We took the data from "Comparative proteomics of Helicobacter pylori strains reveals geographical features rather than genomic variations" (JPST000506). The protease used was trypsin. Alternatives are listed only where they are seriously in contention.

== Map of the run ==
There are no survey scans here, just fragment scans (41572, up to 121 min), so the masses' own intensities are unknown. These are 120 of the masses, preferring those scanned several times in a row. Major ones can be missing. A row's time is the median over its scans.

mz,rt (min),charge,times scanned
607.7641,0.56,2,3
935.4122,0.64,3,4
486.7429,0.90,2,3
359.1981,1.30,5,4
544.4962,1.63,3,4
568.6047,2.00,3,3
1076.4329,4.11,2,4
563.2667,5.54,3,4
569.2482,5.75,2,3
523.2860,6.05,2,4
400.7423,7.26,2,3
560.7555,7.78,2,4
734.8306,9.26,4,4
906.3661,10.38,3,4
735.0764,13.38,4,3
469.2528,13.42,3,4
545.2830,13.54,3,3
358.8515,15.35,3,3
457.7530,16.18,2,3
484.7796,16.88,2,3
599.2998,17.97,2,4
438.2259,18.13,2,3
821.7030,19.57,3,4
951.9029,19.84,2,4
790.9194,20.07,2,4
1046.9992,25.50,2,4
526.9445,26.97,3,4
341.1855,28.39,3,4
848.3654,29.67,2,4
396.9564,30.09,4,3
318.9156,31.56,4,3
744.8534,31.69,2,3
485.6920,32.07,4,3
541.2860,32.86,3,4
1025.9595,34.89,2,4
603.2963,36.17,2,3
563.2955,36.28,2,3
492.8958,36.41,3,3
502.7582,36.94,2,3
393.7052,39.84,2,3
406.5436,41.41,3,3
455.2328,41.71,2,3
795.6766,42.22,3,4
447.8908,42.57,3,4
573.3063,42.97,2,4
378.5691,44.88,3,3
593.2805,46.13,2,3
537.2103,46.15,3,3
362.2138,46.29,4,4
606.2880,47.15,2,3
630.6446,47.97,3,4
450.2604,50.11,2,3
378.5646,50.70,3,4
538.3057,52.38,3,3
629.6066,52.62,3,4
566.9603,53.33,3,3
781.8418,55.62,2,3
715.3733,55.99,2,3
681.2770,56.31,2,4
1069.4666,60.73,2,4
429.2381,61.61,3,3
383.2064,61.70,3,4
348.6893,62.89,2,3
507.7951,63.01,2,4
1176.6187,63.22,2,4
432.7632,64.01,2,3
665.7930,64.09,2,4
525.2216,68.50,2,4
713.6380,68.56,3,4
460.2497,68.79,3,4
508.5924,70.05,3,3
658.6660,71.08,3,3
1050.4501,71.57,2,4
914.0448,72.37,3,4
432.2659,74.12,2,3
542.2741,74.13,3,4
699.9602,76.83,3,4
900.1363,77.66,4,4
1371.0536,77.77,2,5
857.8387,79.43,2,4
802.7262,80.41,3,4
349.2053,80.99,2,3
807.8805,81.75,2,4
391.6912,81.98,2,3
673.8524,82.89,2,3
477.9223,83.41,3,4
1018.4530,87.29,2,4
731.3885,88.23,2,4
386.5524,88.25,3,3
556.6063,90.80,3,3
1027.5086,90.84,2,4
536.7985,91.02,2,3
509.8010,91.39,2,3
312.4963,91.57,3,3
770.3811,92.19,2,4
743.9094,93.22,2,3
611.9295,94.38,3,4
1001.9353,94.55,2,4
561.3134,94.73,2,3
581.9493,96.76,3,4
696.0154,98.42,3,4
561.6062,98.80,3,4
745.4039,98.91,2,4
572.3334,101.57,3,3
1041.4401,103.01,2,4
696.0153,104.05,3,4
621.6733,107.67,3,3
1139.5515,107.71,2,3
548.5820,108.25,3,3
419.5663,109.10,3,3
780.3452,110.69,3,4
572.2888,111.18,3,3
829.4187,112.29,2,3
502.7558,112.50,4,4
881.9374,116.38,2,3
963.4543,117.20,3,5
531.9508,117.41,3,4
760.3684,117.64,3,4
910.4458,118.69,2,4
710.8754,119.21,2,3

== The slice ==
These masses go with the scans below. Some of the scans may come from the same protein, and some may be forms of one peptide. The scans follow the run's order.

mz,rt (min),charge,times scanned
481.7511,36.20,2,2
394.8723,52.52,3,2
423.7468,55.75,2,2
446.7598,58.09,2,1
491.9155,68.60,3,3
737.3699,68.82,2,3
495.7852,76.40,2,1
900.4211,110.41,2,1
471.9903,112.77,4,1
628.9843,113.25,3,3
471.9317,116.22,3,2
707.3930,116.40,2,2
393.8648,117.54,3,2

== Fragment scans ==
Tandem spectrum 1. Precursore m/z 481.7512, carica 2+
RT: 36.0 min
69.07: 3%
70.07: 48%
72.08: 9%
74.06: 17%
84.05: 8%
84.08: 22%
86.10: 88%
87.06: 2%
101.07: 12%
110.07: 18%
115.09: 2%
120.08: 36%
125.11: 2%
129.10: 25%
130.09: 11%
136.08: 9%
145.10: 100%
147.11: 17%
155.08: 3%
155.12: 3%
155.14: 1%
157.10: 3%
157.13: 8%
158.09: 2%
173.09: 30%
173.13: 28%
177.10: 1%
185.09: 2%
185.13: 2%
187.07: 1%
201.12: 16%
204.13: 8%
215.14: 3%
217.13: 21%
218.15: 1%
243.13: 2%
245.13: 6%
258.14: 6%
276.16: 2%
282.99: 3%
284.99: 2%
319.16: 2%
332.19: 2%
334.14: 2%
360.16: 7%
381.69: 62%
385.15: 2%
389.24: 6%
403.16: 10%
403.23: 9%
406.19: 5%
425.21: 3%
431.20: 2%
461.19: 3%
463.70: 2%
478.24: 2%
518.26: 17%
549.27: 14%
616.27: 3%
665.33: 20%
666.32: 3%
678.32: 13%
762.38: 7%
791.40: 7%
Peaks accounted for: 147.11: y1, 218.15: y2, 332.19: y3, 403.23: y4, 518.26: y5, 665.33: y6, 762.38: y7, 381.69: y7(2+), 425.21: y8(2+), 201.12: b2, 129.10: y1-18, 130.09: y1-17, 173.13: a2, 157.10: SP-28 internal, 185.09: SP internal, 187.07: DA internal, 217.13: PF-28 internal, 245.13: PF internal, 334.14: FDA internal, 360.16: PFD internal, 431.20: PFDA internal, 616.27: PFDANA internal, 70.07: imm P, 84.08: imm K-17, 86.10: imm L/I, 87.06: imm N, 120.08: imm F
Proposed peptide: ISPFDANAK, probability 99%
Protein: Peptide chain release factor 2 (prfB, P55999)
Probably mixed in: TALEC[Carbamidomethyl]LEK, 2+, precursor 482.24. Ions: 173.09: b2, 276.16: y2, 389.24: y3, 549.27: y4, 678.32: y5, 791.40: y6

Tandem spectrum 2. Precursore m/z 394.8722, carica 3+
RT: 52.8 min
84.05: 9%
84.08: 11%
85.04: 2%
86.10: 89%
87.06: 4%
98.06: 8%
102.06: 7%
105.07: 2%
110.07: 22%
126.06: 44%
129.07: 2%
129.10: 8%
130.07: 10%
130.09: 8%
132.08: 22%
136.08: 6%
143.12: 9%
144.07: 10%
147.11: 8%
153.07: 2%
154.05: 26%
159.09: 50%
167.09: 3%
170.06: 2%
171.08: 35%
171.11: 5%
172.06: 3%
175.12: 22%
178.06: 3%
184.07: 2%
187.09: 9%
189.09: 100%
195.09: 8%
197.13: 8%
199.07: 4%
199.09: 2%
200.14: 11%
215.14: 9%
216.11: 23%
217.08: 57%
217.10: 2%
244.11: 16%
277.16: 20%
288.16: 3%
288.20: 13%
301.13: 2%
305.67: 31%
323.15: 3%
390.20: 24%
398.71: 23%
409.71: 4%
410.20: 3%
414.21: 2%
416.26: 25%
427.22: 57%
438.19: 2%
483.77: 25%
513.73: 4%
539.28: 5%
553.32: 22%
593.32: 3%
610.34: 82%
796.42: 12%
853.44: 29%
Peaks accounted for: 175.12: y1, 288.20: y2, 416.26: y3, 553.32: y4, 277.16: y4(2+), 610.34: y5, 305.67: y5(2+), 796.42: y6, 398.71: y6(2+), 853.44: y7, 427.22: y7(2+), 483.77: y8(2+), 217.08: b2, 593.32: y5-17, 390.20: y6-17(2+), 539.28: y9-18(2+), 199.07: b2-18, 189.09: a2, 143.12: IG-28 internal, 167.09: GH-28 internal, 171.11: IG internal, 195.09: GH internal, 216.11: GW-28 internal, 244.11: GW internal, 301.13: GWG internal, 323.15: GHQ internal, 414.21: IGWG internal, 438.19: GWGH internal, 84.05: imm E-18, 86.10: imm L/I, 102.06: imm E, 110.07: imm H, 159.09: imm W
Proposed peptide: SEIGWGHQIR, probability 99%
Protein: Peptide chain release factor 2 (prfB, P55999)

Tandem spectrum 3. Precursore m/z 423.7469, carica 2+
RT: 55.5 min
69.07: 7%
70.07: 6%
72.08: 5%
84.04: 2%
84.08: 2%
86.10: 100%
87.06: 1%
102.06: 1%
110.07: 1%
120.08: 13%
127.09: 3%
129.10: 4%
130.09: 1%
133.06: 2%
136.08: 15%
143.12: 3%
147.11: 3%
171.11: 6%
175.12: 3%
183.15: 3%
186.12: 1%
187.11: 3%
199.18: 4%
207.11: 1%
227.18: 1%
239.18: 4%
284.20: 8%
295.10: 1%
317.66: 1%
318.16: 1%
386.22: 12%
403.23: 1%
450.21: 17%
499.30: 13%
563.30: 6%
Peaks accounted for: 175.12: y1, 450.21: y4, 563.30: y5, 171.11: b2, 284.20: b3, 386.22: y4-64, 499.30: y5-64, 143.12: a2, 199.18: IL-28 internal, 227.18: IL internal, 86.10: imm L/I
Proposed peptide: IGILGAM[Oxidation]R, probability 98%
Protein: Aminodeoxyfutalosine nucleosidase (C2R72_03400, A0A2T6VMT5)

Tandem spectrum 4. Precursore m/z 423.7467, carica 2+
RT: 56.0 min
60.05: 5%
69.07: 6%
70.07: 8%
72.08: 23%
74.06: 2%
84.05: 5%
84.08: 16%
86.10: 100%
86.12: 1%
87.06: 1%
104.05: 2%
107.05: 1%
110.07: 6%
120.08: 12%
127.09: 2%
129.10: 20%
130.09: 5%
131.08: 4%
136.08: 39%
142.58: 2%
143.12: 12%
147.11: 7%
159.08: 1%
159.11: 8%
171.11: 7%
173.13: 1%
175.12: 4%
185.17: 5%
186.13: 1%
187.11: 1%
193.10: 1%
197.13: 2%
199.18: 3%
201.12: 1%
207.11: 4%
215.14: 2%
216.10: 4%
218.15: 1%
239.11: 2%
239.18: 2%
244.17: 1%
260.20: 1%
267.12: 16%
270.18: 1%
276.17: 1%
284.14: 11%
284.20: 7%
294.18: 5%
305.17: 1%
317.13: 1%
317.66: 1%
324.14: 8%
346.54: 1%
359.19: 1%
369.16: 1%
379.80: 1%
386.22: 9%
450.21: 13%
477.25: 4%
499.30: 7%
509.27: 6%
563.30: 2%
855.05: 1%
The same precursor as scan 3. The peaks in common include scan 3's b2, b3, y1, y4 and y5.
Peaks accounted for: 175.12: y1, 450.21: y4, 563.30: y5, 171.11: b2, 284.20: b3, 386.22: y4-64, 499.30: y5-64, 143.12: a2, 86.10: imm L/I, 104.05: imm M
Proposed peptide: IGILGAM[Oxidation]R, probability 90%
Protein: Aminodeoxyfutalosine nucleosidase (C2R72_03400, A0A2T6VMT5)

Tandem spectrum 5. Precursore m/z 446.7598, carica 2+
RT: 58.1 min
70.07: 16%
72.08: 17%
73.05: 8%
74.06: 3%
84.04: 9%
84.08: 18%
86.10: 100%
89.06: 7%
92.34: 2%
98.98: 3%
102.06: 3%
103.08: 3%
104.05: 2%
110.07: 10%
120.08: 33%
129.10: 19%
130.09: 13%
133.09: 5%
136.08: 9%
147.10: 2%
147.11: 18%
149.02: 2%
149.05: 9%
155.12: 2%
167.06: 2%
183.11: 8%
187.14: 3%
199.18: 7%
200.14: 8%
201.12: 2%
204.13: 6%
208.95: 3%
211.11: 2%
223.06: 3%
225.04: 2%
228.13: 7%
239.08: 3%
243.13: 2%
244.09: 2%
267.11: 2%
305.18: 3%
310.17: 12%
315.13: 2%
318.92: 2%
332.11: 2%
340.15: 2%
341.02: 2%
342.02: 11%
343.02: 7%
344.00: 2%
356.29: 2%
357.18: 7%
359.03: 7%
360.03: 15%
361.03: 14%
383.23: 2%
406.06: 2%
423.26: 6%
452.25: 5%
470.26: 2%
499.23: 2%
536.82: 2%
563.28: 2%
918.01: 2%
Peaks accounted for: 147.11: y1, 310.17: y2, 423.26: y3, 228.13: b2, 357.18: b3, 470.26: b4, 129.10: y1-18, 130.09: y1-17, 211.11: b2-17, 340.15: b3-17, 452.25: b4-18, 200.14: a2, 84.04: imm E-18, 84.08: imm K-17, 86.10: imm L/I, 102.06: imm E, 136.08: imm Y
Proposed peptide: LNELIYK, probability 98%
Protein: a variant or close relative of site-specific DNA-methyltransferase (adenine-specific) (RGC63_05210, A0AAW9KKB5)

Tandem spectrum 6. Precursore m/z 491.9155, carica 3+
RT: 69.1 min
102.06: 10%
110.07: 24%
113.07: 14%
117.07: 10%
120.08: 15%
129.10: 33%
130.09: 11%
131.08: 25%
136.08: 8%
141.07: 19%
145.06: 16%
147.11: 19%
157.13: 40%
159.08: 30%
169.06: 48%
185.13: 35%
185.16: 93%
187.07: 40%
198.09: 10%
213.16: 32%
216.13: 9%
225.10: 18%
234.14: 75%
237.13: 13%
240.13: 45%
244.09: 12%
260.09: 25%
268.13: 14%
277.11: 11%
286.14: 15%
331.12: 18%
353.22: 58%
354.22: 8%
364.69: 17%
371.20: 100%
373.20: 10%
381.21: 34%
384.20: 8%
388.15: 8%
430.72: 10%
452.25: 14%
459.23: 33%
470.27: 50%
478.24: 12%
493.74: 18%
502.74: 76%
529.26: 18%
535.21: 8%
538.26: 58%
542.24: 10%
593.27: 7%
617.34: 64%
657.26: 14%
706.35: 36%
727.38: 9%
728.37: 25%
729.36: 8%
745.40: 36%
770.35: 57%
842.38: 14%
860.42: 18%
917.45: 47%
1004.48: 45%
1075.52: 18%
Peaks accounted for: 147.11: y1, 234.14: y2, 371.20: y3, 470.27: y4, 617.34: y5, 745.40: y6, 373.20: y6(2+), 860.42: y7, 430.72: y7(2+), 917.45: y8, 459.23: y8(2+), 502.74: y9(2+), 1075.52: y10, 538.26: y10(2+), 187.07: b2, 286.14: b3, 129.10: y1-18, 130.09: y1-17, 216.13: y2-18, 727.38: y6-18, 728.37: y6-17, 364.69: y6-17(2+), 493.74: y9-18(2+), 529.26: y10-18(2+), 169.06: b2-18, 268.13: b3-18, 381.21: b4-18, 452.25: b5-18, 102.06: a1, 159.08: a2, 117.07: SG-28 internal, 145.06: SG internal, 157.13: IA-28 internal, 185.13: IA internal, 185.16: VI-28 internal, 213.16: VI internal, 225.10: HS internal, 237.13: VH internal, 244.09: DQ internal, 260.09: SGD internal, 331.12: ASGD internal, 384.20: FVH internal, 388.15: SGDQ internal, 110.07: imm H, 120.08: imm F
Proposed peptide: EGVIASGDQFVHSK, probability 99%
Protein: Aminodeoxyfutalosine nucleosidase (C2R72_03400, A0A2T6VMT5)

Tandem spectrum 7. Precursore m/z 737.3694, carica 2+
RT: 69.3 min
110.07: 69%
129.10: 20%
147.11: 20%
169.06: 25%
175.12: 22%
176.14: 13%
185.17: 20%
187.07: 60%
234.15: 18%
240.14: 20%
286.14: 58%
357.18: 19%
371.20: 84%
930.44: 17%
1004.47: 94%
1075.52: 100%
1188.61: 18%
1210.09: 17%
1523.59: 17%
The same neutral mass as scan 6, at another charge and at about the same time. Recurring here: that scan's b2, b3, y1, y2, y3 and y10.
Peaks accounted for: 147.11: y1, 234.15: y2, 371.20: y3, 1075.52: y10, 1188.61: y11, 187.07: b2, 286.14: b3, 1004.47: b10, 129.10: y1-18, 169.06: b2-18, 110.07: imm H
Proposed peptide: EGVIASGDQFVHSK, probability 99%
Protein: Aminodeoxyfutalosine nucleosidase (C2R72_03400, A0A2T6VMT5)

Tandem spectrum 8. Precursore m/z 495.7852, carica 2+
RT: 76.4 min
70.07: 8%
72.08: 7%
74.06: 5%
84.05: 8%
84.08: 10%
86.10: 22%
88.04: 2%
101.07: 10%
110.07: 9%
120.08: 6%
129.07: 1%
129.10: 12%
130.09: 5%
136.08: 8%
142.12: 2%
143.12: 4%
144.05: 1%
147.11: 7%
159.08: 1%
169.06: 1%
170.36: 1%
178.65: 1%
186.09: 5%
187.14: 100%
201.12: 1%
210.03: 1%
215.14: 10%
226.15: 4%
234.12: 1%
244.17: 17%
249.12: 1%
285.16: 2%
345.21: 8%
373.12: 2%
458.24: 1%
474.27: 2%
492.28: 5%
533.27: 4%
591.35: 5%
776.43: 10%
Peaks accounted for: 147.11: y1, 244.17: y2, 345.21: y3, 492.28: y4, 591.35: y5, 776.43: y7, 215.14: b2, 129.10: y1-18, 130.09: y1-17, 226.15: y2-18, 474.27: y4-18, 74.06: a1, 187.14: a2, 186.09: GQ internal, 249.12: FT internal, 285.16: GQV internal, 70.07: imm P, 72.08: imm V, 84.05: imm Q-17, 84.08: imm K-17, 86.10: imm L/I, 101.07: imm Q, 120.08: imm F
Proposed peptide: TLGQVFTPK, probability 99%
Protein: site-specific DNA-methyltransferase (adenine-specific) (RGC63_05210, A0AAW9KKB5)

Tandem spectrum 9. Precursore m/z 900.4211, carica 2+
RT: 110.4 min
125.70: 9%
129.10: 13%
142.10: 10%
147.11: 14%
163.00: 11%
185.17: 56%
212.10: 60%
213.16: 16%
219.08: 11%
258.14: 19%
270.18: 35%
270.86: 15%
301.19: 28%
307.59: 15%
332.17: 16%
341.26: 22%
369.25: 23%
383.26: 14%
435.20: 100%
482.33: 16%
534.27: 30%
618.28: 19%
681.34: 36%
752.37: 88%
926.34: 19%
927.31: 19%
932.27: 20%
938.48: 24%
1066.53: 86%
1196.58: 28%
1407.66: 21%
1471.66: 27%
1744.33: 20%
Peaks accounted for: 147.11: y1, 435.20: y3, 534.27: y4, 681.34: y5, 752.37: y6, 938.48: y8, 1066.53: y10, 1471.66: y13, 129.10: y1-18, 258.14: y2-17, 1407.66: y13-64, 212.10: b3-18
Proposed peptide: ASAVEM[Oxidation]EGASVAFVC[Carbamidomethyl]QK, probability 99%
Protein: Aminodeoxyfutalosine nucleosidase (C2R72_03400, A0A2T6VMT5)
Probably mixed in: LVGVLNM[Oxidation]EDESGM[Oxidation]DEK, 2+, precursor 899.40. Ions: 213.16: b2, 270.18: b3, 369.25: b4, 482.33: b5, 926.34: y8

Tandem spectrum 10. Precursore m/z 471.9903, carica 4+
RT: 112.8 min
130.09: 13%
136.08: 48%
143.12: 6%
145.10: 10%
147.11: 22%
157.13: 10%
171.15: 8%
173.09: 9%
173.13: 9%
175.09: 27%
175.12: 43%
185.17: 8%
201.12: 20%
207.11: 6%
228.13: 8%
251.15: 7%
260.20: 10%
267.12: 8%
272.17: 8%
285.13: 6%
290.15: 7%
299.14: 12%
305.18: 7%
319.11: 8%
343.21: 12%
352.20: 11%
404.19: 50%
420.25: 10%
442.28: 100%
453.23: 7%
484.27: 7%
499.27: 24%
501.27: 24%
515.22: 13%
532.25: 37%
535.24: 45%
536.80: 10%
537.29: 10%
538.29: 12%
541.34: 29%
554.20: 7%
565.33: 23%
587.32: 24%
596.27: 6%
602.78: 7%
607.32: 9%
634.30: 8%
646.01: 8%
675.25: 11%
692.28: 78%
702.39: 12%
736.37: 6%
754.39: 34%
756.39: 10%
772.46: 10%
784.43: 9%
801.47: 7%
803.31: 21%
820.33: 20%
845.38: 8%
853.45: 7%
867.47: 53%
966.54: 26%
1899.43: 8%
Peaks accounted for: 175.12: y1, 290.15: y2, 404.19: y3, 532.25: y4, 692.28: y5, 820.33: y6, 352.20: b3, 499.27: b4, 754.39: b7, 867.47: b8, 966.54: b9, 515.22: y4-17, 675.25: y5-17, 803.31: y6-17, 736.37: b7-18
Proposed peptide: ITHFPTGIVVQC[Carbamidomethyl]QNDR, probability 99%
Protein: Peptide chain release factor 2 (prfB, P55999)

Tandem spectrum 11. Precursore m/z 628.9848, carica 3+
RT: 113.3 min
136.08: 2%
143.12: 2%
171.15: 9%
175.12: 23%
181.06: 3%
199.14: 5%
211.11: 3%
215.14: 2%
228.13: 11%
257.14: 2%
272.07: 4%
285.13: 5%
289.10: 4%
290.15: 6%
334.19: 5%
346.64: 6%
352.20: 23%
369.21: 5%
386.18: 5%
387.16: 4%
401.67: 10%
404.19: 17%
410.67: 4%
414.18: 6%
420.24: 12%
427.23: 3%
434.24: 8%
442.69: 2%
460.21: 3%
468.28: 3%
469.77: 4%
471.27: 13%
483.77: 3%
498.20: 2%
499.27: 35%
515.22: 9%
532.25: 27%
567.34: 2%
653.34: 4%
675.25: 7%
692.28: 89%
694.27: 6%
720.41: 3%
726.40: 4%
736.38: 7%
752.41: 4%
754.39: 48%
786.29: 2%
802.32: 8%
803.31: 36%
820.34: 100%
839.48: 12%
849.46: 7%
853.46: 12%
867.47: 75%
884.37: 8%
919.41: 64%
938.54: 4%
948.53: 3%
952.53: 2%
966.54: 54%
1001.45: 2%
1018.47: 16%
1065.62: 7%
The same neutral mass as scan 10, at another charge and at about the same time. Shared peaks include scan 10's b8, b9, y1, y2, y3, y4, y5 and y6.
Peaks accounted for: 175.12: y1, 290.15: y2, 404.19: y3, 532.25: y4, 692.28: y5, 346.64: y5(2+), 820.34: y6, 410.67: y6(2+), 919.41: y7, 460.21: y7(2+), 1018.47: y8, 215.14: b2, 352.20: b3, 499.27: b4, 754.39: b7, 867.47: b8, 434.24: b8(2+), 966.54: b9, 483.77: b9(2+), 1065.62: b10, 386.18: y3-18, 387.16: y3-17, 515.22: y4-17, 675.25: y5-17, 802.32: y6-18, 803.31: y6-17, 401.67: y6-18(2+), 1001.45: y8-17, 334.19: b3-18, 736.38: b7-18, 849.46: b8-18, 948.53: b9-18, 471.27: a4, 726.40: a7, 839.48: a8, 938.54: a9, 171.15: VV-28 internal, 199.14: VV internal, 228.13: VQ internal, 257.14: HF-28 internal, 285.13: HF internal, 289.10: QC[Carbamidomethyl] internal, 369.21: PTGI internal, 468.28: PTGIV internal
Proposed peptide: ITHFPTGIVVQC[Carbamidomethyl]QNDR, probability 99%
Protein: Peptide chain release factor 2 (prfB, P55999)

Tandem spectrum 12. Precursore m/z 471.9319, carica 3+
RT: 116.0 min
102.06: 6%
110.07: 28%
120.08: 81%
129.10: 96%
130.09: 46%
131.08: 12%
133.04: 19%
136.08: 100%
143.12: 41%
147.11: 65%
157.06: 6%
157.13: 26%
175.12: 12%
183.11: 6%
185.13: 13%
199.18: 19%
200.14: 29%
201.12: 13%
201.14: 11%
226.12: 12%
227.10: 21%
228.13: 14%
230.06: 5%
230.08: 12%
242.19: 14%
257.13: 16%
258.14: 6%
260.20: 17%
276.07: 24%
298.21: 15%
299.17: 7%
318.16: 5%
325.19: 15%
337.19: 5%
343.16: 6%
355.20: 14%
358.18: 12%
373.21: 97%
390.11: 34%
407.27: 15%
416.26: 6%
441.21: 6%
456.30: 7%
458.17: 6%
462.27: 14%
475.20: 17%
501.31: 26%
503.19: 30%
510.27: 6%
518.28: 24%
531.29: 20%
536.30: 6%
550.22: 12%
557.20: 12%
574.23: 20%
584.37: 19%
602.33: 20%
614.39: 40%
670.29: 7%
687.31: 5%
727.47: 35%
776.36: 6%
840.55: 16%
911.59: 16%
Peaks accounted for: 147.11: y1, 373.21: y3, 501.31: y4, 614.39: y5, 727.47: y6, 840.55: y7, 911.59: y8, 456.30: y8(2+), 276.07: b2, 390.11: b3, 503.19: b4, 574.23: b5, 687.31: b6, 129.10: y1-18, 130.09: y1-17, 258.14: y2-18, 355.20: y3-18, 557.20: b5-17, 670.29: b6-17, 133.04: a1, 475.20: a4, 298.21: IAL internal, 299.17: NIA internal, 343.16: DNI internal, 102.06: imm E
Proposed peptide: C[Carbamidomethyl]DNIALIIKPEK, probability 99%
Protein: Peptide chain release factor 2 (prfB, P55999)

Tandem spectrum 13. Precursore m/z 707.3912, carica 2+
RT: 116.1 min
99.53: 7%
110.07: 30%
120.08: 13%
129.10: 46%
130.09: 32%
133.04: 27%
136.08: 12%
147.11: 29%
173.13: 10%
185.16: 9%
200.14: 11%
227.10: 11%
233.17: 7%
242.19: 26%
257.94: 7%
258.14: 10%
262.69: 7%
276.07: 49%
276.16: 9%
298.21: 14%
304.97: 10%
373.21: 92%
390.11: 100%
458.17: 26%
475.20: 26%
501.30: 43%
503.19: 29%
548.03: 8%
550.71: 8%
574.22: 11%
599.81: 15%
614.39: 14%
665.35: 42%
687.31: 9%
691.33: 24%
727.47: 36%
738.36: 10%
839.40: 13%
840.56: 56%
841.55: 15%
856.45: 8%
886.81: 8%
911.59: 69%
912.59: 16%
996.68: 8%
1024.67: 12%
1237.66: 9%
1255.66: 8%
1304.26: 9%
Same neutral mass as scan 12, at another charge and at about the same time. The peaks in common include that scan's b6, y1, y3, y4, y5, y6, y7 and y8.
Peaks accounted for: 147.11: y1, 276.16: y2, 373.21: y3, 501.30: y4, 614.39: y5, 727.47: y6, 840.56: y7, 911.59: y8, 1024.67: y9, 276.07: b2, 390.11: b3, 503.19: b4, 574.22: b5, 687.31: b6, 129.10: y1-18, 130.09: y1-17, 258.14: y2-18, 133.04: a1, 475.20: a4, 227.10: PE internal, 242.19: IK internal, 298.21: IAL internal
Proposed peptide: C[Carbamidomethyl]DNIALIIKPEK, probability 99%
Protein: Peptide chain release factor 2 (prfB, P55999)

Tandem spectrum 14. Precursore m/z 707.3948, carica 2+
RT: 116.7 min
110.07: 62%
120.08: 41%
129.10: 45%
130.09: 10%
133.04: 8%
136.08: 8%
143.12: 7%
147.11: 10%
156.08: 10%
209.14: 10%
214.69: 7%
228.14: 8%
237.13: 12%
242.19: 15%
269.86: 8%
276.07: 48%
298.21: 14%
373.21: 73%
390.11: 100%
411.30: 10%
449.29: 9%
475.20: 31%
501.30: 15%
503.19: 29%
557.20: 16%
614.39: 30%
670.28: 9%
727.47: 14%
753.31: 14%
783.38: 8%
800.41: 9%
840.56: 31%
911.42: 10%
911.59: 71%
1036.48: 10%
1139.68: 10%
Same neutral mass as scan 12, at another charge. The peaks in common include scan 12's b4, y1, y3, y4, y5, y6, y7 and y8.
Peaks accounted for: 147.11: y1, 373.21: y3, 501.30: y4, 614.39: y5, 727.47: y6, 840.56: y7, 911.59: y8, 276.07: b2, 390.11: b3, 503.19: b4, 129.10: y1-18, 130.09: y1-17, 557.20: b5-17, 783.38: b7-17, 133.04: a1, 475.20: a4, 228.14: NI internal, 242.19: IK internal, 298.21: IAL internal, 411.30: IALI internal
Proposed peptide: C[Carbamidomethyl]DNIALIIKPEK, probability 99%
Protein: Peptide chain release factor 2 (prfB, P55999)

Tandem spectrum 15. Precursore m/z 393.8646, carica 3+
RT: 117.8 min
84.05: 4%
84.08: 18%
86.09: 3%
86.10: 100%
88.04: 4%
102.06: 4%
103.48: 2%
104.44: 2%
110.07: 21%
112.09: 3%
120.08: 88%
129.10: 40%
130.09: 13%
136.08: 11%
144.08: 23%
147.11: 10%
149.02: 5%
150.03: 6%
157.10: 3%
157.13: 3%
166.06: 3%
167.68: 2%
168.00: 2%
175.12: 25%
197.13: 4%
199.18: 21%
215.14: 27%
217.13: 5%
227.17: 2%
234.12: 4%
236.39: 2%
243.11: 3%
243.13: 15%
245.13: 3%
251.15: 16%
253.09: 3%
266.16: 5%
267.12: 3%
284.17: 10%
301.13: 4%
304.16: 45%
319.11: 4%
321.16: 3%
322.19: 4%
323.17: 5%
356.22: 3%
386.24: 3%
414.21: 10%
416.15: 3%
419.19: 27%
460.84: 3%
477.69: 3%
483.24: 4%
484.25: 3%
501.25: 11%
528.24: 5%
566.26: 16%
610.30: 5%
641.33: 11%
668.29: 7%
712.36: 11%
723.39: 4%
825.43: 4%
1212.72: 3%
Peaks accounted for: 175.12: y1, 304.16: y2, 419.19: y3, 566.26: y4, 251.15: b2, 414.21: b3, 501.25: b4, 483.24: b4-18, 301.13: HY internal, 84.05: imm E-18, 86.10: imm L/I, 88.04: imm D, 102.06: imm E, 110.07: imm H, 112.09: imm R-17, 120.08: imm F, 136.08: imm Y
Proposed peptide: LHYSLFDER, probability 99%
Protein: site-specific DNA-methyltransferase (adenine-specific) (RGC63_05210, A0AAW9KKB5)
Probably mixed in: LLELALEDHK, 3+, precursor 394.22. Ions: 147.11: y1, 227.17: b2, 284.17: y2, 356.22: b3, 528.24: y4, 641.33: y5, 712.36: y6

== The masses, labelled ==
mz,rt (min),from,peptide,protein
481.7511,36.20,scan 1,ISPFDANAK,prfB
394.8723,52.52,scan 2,SEIGWGHQIR,prfB
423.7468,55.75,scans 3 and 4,IGILGAM[Oxidation]R,Aminodeoxyfutalosine nucleosidase (A0A2T6VMT5)
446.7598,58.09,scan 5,LNELIYK,a variant or close relative of site-specific DNA-methyltransferase (adenine-specific) (A0AAW9KKB5)
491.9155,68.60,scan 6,EGVIASGDQFVHSK,Aminodeoxyfutalosine nucleosidase (A0A2T6VMT5)
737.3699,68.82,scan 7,EGVIASGDQFVHSK,Aminodeoxyfutalosine nucleosidase (A0A2T6VMT5)
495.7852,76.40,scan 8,TLGQVFTPK,site-specific DNA-methyltransferase (adenine-specific) (A0AAW9KKB5)
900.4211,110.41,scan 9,ASAVEM[Oxidation]EGASVAFVC[Carbamidomethyl]QK,Aminodeoxyfutalosine nucleosidase (A0A2T6VMT5)
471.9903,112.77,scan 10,ITHFPTGIVVQC[Carbamidomethyl]QNDR,prfB
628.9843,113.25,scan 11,ITHFPTGIVVQC[Carbamidomethyl]QNDR,prfB
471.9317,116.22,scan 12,C[Carbamidomethyl]DNIALIIKPEK,prfB
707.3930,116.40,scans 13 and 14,C[Carbamidomethyl]DNIALIIKPEK,prfB
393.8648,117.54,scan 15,LHYSLFDER,site-specific DNA-methyltransferase (adenine-specific) (A0AAW9KKB5)

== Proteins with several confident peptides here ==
- Scans 1, 2, 10, 11, 12, 13 and 14: 4 peptides of Peptide chain release factor 2 (prfB, P55999). These scans cover residues 17-28, 203-211, 262-277 and 312-321 of its 363 residues.
- Scans 3, 4, 6, 7 and 9: 3 peptides of Aminodeoxyfutalosine nucleosidase (C2R72_03400, A0A2T6VMT5). These scans cover residues 5-12, 145-158 and 170-186 of its 231 residues.
- Scans 5, 8 and 15: 3 peptides of site-specific DNA-methyltransferase (adenine-specific) (RGC63_05210, A0AAW9KKB5) or of its close relatives.